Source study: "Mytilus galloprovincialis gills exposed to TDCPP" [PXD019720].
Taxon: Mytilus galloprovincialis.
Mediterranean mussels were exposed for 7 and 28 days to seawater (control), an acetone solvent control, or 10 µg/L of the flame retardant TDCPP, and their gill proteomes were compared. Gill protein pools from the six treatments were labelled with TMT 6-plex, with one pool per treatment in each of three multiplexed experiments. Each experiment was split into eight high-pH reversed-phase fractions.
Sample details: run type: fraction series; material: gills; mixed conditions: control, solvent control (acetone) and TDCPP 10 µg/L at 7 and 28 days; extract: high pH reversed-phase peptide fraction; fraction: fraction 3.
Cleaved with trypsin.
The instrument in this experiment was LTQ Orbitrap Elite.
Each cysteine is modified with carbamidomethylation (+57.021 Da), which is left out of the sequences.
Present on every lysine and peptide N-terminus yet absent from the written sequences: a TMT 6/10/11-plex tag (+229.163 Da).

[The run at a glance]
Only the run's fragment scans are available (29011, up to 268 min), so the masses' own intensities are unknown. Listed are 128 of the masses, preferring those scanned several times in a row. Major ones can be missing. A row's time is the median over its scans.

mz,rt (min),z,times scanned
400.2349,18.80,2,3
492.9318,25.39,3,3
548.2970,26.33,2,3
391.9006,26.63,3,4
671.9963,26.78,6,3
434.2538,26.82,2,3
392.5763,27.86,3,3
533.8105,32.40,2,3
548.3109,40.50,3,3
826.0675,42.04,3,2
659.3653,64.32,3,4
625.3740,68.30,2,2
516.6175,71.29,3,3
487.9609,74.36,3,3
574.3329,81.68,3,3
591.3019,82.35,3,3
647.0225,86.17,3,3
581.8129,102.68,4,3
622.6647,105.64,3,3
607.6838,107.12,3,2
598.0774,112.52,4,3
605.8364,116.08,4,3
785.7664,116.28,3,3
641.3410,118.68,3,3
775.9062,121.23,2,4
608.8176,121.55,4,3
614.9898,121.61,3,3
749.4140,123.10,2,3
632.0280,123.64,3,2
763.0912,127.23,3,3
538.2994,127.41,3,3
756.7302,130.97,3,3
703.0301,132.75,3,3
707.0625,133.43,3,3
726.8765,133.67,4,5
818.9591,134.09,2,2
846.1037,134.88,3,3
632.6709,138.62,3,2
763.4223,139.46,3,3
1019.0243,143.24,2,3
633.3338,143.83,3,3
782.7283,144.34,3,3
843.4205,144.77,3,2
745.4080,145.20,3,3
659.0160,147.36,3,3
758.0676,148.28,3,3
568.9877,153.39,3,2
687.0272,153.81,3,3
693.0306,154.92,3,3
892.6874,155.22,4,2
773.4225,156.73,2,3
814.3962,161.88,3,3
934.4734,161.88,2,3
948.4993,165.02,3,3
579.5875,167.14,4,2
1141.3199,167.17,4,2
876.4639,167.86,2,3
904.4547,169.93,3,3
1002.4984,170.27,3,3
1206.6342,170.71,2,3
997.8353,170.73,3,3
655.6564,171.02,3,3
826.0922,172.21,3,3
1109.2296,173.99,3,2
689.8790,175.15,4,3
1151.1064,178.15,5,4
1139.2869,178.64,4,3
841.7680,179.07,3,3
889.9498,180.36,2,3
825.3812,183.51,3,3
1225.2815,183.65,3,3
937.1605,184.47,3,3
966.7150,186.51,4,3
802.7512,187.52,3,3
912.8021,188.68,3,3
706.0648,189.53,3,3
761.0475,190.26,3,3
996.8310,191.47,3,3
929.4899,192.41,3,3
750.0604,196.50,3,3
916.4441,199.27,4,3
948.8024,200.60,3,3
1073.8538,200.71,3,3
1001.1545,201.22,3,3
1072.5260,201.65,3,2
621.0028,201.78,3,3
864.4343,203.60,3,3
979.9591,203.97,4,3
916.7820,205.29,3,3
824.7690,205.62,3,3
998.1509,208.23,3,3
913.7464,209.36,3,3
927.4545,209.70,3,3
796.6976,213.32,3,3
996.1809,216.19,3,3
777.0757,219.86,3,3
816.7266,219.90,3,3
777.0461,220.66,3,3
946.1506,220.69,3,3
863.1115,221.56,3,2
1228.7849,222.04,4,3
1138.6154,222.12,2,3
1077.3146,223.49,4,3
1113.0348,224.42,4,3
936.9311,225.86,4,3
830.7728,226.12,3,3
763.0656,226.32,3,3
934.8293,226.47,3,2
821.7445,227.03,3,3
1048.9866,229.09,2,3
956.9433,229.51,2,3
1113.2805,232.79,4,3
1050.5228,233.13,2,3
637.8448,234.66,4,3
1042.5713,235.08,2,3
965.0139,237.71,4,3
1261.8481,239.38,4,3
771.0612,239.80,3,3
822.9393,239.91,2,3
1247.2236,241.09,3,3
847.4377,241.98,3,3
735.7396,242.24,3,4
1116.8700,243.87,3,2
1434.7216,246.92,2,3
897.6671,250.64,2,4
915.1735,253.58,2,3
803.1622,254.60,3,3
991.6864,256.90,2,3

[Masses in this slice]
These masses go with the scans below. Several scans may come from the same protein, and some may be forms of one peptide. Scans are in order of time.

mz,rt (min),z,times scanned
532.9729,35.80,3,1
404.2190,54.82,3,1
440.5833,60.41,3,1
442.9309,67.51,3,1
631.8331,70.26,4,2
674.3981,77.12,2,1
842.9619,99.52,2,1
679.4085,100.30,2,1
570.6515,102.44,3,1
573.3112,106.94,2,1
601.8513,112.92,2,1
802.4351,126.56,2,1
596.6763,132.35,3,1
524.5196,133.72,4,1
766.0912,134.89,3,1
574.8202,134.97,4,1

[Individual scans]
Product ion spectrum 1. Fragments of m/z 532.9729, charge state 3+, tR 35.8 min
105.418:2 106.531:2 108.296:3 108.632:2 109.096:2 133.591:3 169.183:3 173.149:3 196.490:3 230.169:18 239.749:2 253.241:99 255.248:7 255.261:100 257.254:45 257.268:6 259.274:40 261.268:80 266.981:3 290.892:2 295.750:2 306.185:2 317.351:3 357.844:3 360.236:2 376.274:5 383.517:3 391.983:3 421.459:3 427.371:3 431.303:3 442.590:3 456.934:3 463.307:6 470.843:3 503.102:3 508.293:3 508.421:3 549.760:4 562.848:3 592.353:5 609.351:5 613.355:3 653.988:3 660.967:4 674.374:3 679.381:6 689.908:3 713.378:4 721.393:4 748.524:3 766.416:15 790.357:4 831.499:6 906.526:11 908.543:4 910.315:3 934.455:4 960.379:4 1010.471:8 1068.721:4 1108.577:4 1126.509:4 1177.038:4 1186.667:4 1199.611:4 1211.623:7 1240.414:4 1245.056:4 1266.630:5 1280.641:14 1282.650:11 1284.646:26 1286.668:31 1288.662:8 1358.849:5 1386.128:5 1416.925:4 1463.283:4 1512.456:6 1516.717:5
Rank 1: KEDSSESK, 90%
Fragment annotation:
- y1, 376.274
- y2, 463.307
- y3, 592.353
- y4, 679.381
- y5, 766.416
- y7, 1010.471
- b3, 831.499
- intact tag, 230.169

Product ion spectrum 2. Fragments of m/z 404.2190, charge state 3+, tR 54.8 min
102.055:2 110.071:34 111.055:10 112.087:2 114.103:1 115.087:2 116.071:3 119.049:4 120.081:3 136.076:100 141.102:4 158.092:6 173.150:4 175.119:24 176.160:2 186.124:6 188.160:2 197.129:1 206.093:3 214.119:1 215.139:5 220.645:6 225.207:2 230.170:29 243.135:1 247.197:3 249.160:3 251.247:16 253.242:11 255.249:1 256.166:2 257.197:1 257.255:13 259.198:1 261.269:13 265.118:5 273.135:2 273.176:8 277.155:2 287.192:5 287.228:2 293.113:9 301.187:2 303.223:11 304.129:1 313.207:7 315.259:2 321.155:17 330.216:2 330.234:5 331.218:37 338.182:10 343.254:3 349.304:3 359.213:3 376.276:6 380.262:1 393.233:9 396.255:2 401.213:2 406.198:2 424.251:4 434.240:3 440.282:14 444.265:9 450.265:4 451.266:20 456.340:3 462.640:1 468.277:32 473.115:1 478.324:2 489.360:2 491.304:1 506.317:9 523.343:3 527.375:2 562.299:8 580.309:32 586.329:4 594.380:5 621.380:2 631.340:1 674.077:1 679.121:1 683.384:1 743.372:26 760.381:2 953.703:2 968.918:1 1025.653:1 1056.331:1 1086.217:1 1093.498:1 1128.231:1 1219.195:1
Rank 1: THYELYR, 99%
Fragment annotation:
- y1, 175.119
- y2, 338.182
- y3, 451.266
- y4, 580.309
- y5, 743.372
- b1, 331.218
- b2, 468.277
- b3, 631.340
- b4, 760.381
- y1-NH3, 158.092
- y2-NH3, 321.155
- y3-NH3, 434.240
- y4-H2O, 562.299
- b2-H2O, 450.265
- a1, 303.223
- a2, 440.282
- EL-CO internal, 215.139
- EL internal, 243.135
- LY-CO internal, 249.160
- YE-CO internal, 265.118
- LY internal, 277.155
- YE internal, 293.113
- YEL internal, 406.198
- imm. E, 102.055
- imm. H, 110.071
- imm. R-NH3, 112.087
- imm. Y, 136.076
- intact tag, 230.170

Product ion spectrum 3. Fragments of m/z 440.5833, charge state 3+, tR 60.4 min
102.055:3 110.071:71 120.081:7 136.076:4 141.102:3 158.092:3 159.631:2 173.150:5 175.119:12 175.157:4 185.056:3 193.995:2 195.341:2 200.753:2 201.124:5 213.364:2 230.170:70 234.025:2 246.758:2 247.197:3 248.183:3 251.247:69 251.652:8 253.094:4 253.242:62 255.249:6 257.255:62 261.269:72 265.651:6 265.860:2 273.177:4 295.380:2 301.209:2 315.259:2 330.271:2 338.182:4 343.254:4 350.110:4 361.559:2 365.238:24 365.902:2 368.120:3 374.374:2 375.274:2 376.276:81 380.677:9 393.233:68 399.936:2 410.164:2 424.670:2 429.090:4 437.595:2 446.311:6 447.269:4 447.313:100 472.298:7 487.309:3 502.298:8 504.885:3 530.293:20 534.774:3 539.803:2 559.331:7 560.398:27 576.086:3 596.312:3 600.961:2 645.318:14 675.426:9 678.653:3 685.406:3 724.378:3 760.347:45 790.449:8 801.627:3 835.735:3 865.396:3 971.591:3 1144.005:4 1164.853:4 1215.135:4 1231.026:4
Rank 1: YHDDLAK, 99%
Fragment annotation:
- y1, 376.276
- y2, 447.313
- y3, 560.398
- y4, 675.426
- y5, 790.449
- b1, 393.233
- b2, 530.293
- b2^2, 265.651
- b3, 645.318
- b4, 760.347
- b4^2, 380.677
- a1, 365.238
- a2, 502.298
- HD internal, 253.094
- HDD internal, 368.120
- imm. H, 110.071
- imm. Y, 136.076
- intact tag, 230.170

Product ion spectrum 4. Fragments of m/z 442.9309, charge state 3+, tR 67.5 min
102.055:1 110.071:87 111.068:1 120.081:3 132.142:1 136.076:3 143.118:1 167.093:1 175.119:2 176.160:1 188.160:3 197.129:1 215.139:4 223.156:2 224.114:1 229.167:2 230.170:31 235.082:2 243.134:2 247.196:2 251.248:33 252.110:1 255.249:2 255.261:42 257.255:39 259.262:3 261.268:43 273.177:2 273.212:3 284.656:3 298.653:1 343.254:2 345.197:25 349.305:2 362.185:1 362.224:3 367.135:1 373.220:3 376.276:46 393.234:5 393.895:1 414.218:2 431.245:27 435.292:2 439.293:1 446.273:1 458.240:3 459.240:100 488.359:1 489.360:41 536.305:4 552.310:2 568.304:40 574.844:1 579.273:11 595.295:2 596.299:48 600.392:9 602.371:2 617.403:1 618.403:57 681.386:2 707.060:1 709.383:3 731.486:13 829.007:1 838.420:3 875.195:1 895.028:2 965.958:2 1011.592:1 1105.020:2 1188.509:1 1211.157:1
Rank 1: DNHLEIK, 99%
Fragment annotation:
- y1, 376.276
- y2, 489.360
- y3, 618.403
- y4, 731.486
- b1, 345.197
- b2, 459.240
- b3, 596.299
- b3^2, 298.653
- b4, 709.383
- b5, 838.420
- y3-H2O, 600.392
- b3-NH3, 579.273
- a2, 431.245
- a3, 568.304
- a4, 681.386
- LE-CO internal, 215.139
- NH-CO internal, 224.114
- LE internal, 243.134
- NH internal, 252.110
- imm. E, 102.055
- imm. H, 110.071
- intact tag, 230.170

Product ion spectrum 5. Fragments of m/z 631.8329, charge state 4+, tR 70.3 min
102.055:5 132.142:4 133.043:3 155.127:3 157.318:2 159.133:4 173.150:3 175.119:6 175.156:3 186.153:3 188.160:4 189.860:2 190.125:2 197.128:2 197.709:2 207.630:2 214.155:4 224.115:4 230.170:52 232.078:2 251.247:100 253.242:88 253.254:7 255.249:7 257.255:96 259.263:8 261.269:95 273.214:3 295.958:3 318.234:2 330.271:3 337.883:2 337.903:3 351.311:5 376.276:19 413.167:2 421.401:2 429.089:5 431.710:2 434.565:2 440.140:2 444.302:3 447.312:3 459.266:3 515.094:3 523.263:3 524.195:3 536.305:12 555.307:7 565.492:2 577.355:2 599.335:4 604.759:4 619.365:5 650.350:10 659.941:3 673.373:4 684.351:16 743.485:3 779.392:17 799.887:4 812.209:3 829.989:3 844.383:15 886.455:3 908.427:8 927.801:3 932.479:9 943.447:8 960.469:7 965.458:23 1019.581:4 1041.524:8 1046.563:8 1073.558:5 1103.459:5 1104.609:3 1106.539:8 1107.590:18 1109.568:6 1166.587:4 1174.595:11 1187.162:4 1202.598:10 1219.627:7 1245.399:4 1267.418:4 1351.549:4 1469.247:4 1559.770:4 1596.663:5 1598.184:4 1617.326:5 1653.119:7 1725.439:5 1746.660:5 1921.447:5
Rank 1: ARDECVIEKGEENCK, 99%
Fragment annotation:
- y1, 376.276
- y2, 536.305
- y3, 650.350
- y4, 779.392
- y5, 908.427
- y6, 965.458
- y10^3, 555.307
- b6, 960.469
- b7, 1073.558
- b8, 1202.598
- b4-NH3, 684.351
- b5-NH3, 844.383
- b6-NH3, 943.447
- a1, 273.214
- a6, 932.479
- imm. E, 102.055
- imm. C(cam), 133.043
- intact tag, 230.170

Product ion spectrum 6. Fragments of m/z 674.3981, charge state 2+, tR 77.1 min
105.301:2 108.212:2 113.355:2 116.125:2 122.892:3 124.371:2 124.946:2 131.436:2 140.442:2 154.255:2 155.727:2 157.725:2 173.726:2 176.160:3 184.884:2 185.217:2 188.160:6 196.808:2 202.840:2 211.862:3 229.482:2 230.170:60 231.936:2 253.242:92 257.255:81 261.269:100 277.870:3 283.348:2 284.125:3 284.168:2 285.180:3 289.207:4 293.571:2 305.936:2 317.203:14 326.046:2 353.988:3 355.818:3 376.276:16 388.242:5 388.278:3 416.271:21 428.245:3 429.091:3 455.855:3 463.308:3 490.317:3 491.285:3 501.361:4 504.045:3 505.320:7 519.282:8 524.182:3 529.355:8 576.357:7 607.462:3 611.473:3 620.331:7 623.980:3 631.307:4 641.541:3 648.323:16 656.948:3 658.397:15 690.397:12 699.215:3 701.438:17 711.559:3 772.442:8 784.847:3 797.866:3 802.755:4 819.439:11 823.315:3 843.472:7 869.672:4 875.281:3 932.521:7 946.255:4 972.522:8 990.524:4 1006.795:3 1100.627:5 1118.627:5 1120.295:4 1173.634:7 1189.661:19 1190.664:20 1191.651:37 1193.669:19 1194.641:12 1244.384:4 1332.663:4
Rank 1: SVIENAEK, 99%
Fragment annotation:
- y1, 376.276
- y2, 505.320
- y3, 576.357
- y4, 690.397
- y5, 819.439
- y6, 932.521
- b1, 317.203
- b2, 416.271
- b3, 529.355
- b4, 658.397
- b5, 772.442
- b6, 843.472
- b7, 972.522
- a1, 289.207
- a2, 388.278
- a3, 501.361
- intact tag, 230.170

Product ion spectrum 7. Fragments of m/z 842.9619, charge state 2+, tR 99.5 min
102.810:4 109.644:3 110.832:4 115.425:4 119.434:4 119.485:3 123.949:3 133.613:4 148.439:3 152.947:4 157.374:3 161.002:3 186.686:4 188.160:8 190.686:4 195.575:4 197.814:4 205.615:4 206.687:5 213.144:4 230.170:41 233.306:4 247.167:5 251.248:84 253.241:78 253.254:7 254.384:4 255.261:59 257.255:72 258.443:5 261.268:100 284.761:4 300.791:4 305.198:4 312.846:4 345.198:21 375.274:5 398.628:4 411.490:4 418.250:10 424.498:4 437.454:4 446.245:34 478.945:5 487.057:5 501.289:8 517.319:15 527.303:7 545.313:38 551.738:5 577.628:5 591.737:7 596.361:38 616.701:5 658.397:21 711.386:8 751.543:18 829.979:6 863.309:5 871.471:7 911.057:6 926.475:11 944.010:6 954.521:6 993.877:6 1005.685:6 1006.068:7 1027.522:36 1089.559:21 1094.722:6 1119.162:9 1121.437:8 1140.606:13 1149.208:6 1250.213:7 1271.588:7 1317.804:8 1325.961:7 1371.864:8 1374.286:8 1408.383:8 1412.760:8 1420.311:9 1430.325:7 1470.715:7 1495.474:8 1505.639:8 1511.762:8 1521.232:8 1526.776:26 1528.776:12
Rank 1: DTVITNTDGYK, 99%
Fragment annotation:
- y3, 596.361
- y4, 711.386
- y6, 926.475
- y7, 1027.522
- y8, 1140.606
- b1, 345.198
- b2, 446.245
- b3, 545.313
- b4, 658.397
- b8, 1089.559
- b3-H2O, 527.303
- a2, 418.250
- a3, 517.319
- intact tag, 230.170

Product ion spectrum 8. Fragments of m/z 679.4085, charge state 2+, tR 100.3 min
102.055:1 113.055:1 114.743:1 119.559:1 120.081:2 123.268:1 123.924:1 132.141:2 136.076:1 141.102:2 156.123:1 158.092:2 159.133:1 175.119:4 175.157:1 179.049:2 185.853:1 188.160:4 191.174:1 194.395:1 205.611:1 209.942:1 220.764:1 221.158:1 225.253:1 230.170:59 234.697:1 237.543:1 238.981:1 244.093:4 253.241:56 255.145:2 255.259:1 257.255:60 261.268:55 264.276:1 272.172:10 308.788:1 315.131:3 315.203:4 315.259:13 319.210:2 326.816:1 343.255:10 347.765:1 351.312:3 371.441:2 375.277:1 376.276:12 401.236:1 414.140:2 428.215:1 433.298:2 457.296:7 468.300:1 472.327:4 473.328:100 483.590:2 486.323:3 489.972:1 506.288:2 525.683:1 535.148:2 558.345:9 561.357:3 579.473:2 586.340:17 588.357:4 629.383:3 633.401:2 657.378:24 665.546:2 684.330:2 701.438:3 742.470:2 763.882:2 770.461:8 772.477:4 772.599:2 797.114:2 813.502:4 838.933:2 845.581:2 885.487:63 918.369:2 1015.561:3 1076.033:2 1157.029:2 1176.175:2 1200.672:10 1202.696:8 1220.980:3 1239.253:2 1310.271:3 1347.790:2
Rank 1: INEAIDPK, 99%
Fragment annotation:
- y1, 376.276
- y2, 473.328
- y3, 588.357
- y4, 701.438
- y5, 772.477
- y7, 1015.561
- b1, 343.255
- b2, 457.296
- b3, 586.340
- b4, 657.378
- b5, 770.461
- b6, 885.487
- a1, 315.259
- a3, 558.345
- a4, 629.383
- a5, 742.470
- NE internal, 244.093
- NEA internal, 315.131
- NEAI internal, 428.215
- imm. E, 102.055
- intact tag, 230.170

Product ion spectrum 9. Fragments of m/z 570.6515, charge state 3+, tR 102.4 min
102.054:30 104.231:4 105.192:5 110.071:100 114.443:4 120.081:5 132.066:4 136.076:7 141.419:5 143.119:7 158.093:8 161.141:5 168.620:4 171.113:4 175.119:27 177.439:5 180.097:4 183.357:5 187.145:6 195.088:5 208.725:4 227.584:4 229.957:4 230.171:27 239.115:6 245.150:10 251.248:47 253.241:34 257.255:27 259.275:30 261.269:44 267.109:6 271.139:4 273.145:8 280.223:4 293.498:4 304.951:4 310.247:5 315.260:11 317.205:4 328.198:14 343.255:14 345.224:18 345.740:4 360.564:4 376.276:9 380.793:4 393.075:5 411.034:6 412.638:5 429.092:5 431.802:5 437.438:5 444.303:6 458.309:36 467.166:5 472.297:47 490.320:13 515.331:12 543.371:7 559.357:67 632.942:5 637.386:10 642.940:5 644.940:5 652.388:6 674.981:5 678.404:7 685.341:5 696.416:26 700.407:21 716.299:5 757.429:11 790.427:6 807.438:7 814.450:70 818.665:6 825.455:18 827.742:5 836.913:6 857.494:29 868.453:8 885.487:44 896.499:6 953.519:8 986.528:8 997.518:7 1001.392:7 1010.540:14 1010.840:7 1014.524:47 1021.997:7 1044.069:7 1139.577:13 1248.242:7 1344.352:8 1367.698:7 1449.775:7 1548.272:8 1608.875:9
Rank 1: IEVEGGAEHTIGLR, 99%
Fragment annotation:
- y1, 175.119
- y3, 345.224
- y4, 458.309
- y5, 559.357
- y6, 696.416
- y7, 825.455
- y8, 896.499
- y9, 953.519
- y10, 1010.540
- y11, 1139.577
- y13, 1367.698
- b1, 343.255
- b2, 472.297
- b4, 700.407
- b5, 757.429
- b6, 814.450
- b7, 885.487
- b8, 1014.524
- y1-NH3, 158.093
- y3-NH3, 328.198
- y6-H2O, 678.404
- a1, 315.260
- a2, 444.303
- a3, 543.371
- a7, 857.494
- IG-CO internal, 143.119
- IG internal, 171.113
- HT internal, 239.115
- EH internal, 267.109
- imm. E, 102.054
- imm. H, 110.071
- intact tag, 230.171

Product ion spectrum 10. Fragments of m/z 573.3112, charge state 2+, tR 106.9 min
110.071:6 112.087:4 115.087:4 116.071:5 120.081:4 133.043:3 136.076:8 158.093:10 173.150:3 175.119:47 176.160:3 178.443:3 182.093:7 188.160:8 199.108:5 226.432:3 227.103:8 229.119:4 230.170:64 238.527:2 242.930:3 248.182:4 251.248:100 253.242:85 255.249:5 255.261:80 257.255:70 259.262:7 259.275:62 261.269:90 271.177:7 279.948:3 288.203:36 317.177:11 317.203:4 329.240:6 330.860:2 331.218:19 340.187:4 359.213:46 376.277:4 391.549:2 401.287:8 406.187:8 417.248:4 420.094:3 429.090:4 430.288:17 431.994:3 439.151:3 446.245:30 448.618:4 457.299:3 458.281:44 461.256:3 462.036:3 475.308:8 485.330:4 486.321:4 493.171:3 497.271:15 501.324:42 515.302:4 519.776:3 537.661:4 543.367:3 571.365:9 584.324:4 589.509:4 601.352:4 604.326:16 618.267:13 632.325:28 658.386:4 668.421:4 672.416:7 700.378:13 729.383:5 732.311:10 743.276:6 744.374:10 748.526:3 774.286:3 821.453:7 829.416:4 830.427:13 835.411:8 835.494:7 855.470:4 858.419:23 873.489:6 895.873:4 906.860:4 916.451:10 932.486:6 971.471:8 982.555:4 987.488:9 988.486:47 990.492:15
Rank 1: SEWPELR, 98%
Fragment annotation:
- y1, 175.119
- y2, 288.203
- y3, 417.248
- y5, 700.378
- y6, 829.416
- b1, 317.203
- b2, 446.245
- b3, 632.325
- b4, 729.383
- b5, 858.419
- y1-NH3, 158.093
- y2-NH3, 271.177
- y4-NH3, 497.271
- a3, 604.326
- a5, 830.427
- imm. R-NH3, 112.087
- intact tag, 230.170

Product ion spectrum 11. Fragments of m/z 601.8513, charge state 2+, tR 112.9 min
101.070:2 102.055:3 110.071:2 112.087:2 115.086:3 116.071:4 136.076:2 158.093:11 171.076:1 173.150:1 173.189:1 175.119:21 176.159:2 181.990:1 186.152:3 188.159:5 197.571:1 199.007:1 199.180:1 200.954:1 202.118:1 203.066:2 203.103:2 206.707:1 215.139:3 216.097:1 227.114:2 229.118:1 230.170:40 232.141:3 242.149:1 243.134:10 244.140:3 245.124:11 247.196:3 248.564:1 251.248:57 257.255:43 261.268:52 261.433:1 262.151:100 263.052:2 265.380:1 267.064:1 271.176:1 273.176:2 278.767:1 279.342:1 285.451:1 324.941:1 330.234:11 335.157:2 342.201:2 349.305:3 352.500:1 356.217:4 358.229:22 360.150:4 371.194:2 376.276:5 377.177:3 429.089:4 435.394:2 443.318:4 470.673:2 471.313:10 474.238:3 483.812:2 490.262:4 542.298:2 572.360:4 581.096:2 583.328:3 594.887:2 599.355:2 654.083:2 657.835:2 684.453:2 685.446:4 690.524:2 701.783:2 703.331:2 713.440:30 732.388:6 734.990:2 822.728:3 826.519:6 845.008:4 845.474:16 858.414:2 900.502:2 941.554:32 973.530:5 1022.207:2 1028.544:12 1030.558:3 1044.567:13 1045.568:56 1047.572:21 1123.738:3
Rank 1: QLELLDSR, 99%
Fragment annotation:
- y1, 175.119
- y2, 262.151
- y3, 377.177
- y4, 490.262
- y6, 732.388
- y7, 845.474
- b1, 358.229
- b2, 471.313
- b4, 713.440
- b5, 826.519
- b6, 941.554
- y1-NH3, 158.093
- y2-H2O, 244.140
- y2-NH3, 245.124
- y3-NH3, 360.150
- b3-NH3, 583.328
- a1, 330.234
- a2, 443.318
- a3, 572.360
- a4, 685.446
- LLD internal, 342.201
- LEL internal, 356.217
- imm. Q, 101.070
- imm. E, 102.055
- imm. R-NH3, 112.087
- intact tag, 230.170

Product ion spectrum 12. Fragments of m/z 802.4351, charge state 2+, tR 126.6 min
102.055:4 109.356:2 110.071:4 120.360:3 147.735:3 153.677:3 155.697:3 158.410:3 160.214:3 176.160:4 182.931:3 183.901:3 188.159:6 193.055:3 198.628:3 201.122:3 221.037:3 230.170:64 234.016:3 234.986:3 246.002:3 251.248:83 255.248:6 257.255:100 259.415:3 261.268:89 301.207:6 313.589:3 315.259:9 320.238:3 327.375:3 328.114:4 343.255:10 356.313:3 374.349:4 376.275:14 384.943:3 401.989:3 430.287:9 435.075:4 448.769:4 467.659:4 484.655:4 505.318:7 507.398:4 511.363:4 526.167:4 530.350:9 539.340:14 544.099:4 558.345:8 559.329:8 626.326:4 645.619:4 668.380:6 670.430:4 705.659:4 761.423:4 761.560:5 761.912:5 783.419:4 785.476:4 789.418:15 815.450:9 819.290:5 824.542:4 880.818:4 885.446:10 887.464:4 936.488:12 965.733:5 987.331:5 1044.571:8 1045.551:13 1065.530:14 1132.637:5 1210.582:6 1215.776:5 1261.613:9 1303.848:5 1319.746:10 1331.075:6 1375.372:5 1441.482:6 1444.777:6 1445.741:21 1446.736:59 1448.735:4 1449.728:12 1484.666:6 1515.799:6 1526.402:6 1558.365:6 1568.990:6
Rank 1: LSETEFEYK, 99%
Fragment annotation:
- y1, 376.275
- y2, 539.340
- y3, 668.380
- y4, 815.450
- y8, 1261.613
- b1, 343.255
- b2, 430.287
- b3, 559.329
- b5, 789.418
- b6, 936.488
- b7, 1065.530
- b8-H2O, 1210.582
- a1, 315.259
- a5, 761.423
- imm. E, 102.055
- intact tag, 230.170

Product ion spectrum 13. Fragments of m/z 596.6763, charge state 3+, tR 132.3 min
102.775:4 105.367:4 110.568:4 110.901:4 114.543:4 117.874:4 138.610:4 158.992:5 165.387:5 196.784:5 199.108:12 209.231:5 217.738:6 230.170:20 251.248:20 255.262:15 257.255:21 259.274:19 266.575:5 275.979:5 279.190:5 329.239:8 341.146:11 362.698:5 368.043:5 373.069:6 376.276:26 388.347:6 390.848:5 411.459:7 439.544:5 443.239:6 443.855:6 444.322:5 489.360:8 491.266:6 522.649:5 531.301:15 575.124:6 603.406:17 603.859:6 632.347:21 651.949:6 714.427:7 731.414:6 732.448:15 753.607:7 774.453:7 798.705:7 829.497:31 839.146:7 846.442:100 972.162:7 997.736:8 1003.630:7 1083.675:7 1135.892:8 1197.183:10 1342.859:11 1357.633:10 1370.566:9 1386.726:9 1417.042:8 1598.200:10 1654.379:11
Rank 1: VSDTVDIPENIK, 99%
Fragment annotation:
- y1, 376.276
- y2, 489.360
- y3, 603.406
- y4, 732.448
- y5, 829.497
- b1, 329.239
- b3, 531.301
- b4, 632.347
- b5, 731.414
- b6, 846.442
- PEN internal, 341.146
- intact tag, 230.170

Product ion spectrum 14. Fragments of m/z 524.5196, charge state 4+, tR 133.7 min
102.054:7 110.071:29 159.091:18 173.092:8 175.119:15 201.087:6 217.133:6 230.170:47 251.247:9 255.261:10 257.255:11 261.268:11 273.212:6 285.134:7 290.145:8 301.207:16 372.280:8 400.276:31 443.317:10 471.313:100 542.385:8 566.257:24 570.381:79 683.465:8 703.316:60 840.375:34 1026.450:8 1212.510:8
Rank 1: AVAVIAEGEWHHFEDR, 99%
Fragment annotation:
- y1, 175.119
- y2, 290.145
- y4, 566.257
- y5, 703.316
- y6, 840.375
- y7, 1026.450
- y9, 1212.510
- b1, 301.207
- b2, 400.276
- b3, 471.313
- b4, 570.381
- b5, 683.465
- a1, 273.212
- a2, 372.280
- a3, 443.317
- a4, 542.385
- AE-CO internal, 173.092
- AE internal, 201.087
- HF internal, 285.134
- imm. E, 102.054
- imm. H, 110.071
- imm. W, 159.091
- intact tag, 230.170

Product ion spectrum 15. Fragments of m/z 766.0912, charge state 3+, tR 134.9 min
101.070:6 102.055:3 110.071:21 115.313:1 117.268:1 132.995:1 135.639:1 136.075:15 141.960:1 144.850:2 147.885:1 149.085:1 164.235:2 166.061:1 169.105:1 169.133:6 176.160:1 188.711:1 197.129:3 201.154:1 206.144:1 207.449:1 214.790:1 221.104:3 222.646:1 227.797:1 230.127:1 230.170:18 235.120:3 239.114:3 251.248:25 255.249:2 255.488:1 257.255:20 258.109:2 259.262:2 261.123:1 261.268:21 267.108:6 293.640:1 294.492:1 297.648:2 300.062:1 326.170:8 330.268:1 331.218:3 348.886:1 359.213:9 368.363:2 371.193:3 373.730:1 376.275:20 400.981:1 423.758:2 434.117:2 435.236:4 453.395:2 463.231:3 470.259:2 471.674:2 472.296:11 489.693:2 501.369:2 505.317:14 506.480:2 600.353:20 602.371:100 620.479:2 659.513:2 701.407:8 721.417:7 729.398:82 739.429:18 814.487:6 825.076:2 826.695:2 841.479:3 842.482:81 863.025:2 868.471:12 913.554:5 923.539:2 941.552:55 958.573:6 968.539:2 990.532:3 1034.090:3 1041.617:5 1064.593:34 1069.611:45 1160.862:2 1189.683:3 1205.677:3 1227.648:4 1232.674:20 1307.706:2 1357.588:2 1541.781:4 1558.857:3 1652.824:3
Rank 1: ELQELVQYPVEHPEK, 99%
Fragment annotation:
- y1, 376.275
- y2, 505.317
- y3, 602.371
- y4, 739.429
- y5, 868.471
- y7, 1064.593
- y8, 1227.648
- b1, 359.213
- b2, 472.296
- b3, 600.353
- b4, 729.398
- b5, 842.482
- b6, 941.552
- b7, 1069.611
- b8, 1232.674
- y4-H2O, 721.417
- b6-H2O, 923.539
- a1, 331.218
- a4, 701.407
- a5, 814.487
- a6, 913.554
- a7, 1041.617
- PV-CO internal, 169.133
- PV internal, 197.129
- HP internal, 235.120
- EH-CO internal, 239.114
- QE internal, 258.109
- YP internal, 261.123
- EH internal, 267.108
- PVE internal, 326.170
- LQE internal, 371.193
- PVEH internal, 463.231
- QELV internal, 470.259
- imm. Q, 101.070
- imm. E, 102.055
- imm. H, 110.071
- imm. Y, 136.075
- intact tag, 230.170

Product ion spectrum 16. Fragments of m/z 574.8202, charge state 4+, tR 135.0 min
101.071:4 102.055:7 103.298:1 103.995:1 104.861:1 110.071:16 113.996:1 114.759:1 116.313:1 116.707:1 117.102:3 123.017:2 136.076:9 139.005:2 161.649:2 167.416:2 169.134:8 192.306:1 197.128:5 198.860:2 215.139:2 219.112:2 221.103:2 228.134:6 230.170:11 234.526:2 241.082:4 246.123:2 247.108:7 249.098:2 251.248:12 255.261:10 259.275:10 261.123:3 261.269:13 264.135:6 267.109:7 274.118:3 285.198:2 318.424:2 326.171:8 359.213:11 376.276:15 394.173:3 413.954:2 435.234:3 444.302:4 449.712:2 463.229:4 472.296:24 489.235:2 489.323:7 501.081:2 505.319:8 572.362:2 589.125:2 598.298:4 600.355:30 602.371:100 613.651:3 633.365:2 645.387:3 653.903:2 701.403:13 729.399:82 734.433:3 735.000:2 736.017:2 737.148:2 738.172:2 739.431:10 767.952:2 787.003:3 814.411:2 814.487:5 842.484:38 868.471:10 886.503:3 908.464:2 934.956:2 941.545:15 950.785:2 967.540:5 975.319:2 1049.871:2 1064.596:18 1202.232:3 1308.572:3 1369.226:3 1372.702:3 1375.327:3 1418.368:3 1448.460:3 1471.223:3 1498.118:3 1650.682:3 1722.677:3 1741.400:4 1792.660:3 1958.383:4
Same neutral mass as scan 15, at another charge and at about the same time. Shared peaks include scan 15's b5, b6, y1, y2, y3, y4, y5 and y7.
Rank 1: ELQELVQYPVEHPEK, 99%
Fragment annotation:
- y1, 376.276
- y2, 505.319
- y3, 602.371
- y4, 739.431
- y5, 868.471
- y6, 967.540
- y7, 1064.596
- b1, 359.213
- b2, 472.296
- b3, 600.355
- b4, 729.399
- b5, 842.484
- b6, 941.545
- a2, 444.302
- a3, 572.362
- a4, 701.403
- a5, 814.487
- PV-CO internal, 169.134
- PV internal, 197.128
- VQ internal, 228.134
- EH-H2O internal, 249.098
- YP internal, 261.123
- EH internal, 267.109
- PVE internal, 326.171
- PVEH internal, 463.229
- YPVE internal, 489.235
- imm. Q, 101.071
- imm. E, 102.055
- imm. H, 110.071
- imm. Y, 136.076
- intact tag, 230.170

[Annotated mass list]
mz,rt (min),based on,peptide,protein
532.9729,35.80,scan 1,KEDSSESK,Protein DEK (A0A8B6DCF7)
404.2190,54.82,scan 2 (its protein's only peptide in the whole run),THYELYR,Septin (A0A8B6BFN0) (rests on one peptide)
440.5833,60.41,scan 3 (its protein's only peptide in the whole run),YHDDLAK,E3 ubiquitin-protein ligase HERC4 (A0A8B6ERU6) (rests on one peptide)
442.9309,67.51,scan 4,DNHLEIK,LKD-rich protein-1 (A0A0K0YB29)
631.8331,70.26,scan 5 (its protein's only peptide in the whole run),ARDECVIEKGEENCK,Cytochrome c oxidase copper chaperone (A0A8B6DD10) (rests on one peptide)
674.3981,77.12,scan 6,SVIENAEK,WD repeat and coiled-coil-containing protein (A0A8B6GRE2)
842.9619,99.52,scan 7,DTVITNTDGYK,CD109 antigen (A0A8B6GYA0)
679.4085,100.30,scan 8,INEAIDPK,Myosin I (A0A8B6BZN5)
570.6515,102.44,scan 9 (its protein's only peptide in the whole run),IEVEGGAEHTIGLR,Nephrocystin-4 (A0A8B6CNR5) (rests on one peptide)
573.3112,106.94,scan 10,SEWPELR,Myosin I (A0A8B6BZN5)
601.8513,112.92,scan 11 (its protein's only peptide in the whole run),QLELLDSR,V-type H+-transporting ATPase subunit H (A0A8B6BLE3) (rests on one peptide)
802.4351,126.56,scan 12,LSETEFEYK,CD109 antigen (A0A8B6GYA0)
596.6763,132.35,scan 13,VSDTVDIPENIK,WD repeat and coiled-coil-containing protein (A0A8B6GRE2)
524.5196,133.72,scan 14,AVAVIAEGEWHHFEDR,LKD-rich protein-1 (A0A0K0YB29)
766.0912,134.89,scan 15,ELQELVQYPVEHPEK,Transitional endoplasmic reticulum ATPase (A0A8B6DJV9)
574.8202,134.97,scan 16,ELQELVQYPVEHPEK,Transitional endoplasmic reticulum ATPase (A0A8B6DJV9)

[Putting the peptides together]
- Scans 4 and 14: 2 peptides of LKD-rich protein-1 (A0A0K0YB29). These scans cover residues 37-43 and 165-180 of its 223 residues.
- Scans 6 and 13: 2 peptides of WD repeat and coiled-coil-containing protein (MGAL_10B092318, A0A8B6GRE2). These scans cover residues 582-601 of its 881 residues.
- Scans 7 and 12: 2 peptides of CD109 antigen (MGAL_10B009140, A0A8B6GYA0). These scans cover residues 21-31 and 646-654 of its 1589 residues.
- Scans 8 and 10: 2 peptides of Myosin I (MGAL_10B026150, A0A8B6BZN5). These scans cover residues 1076-1083 and 1511-1517 of its 1727 residues.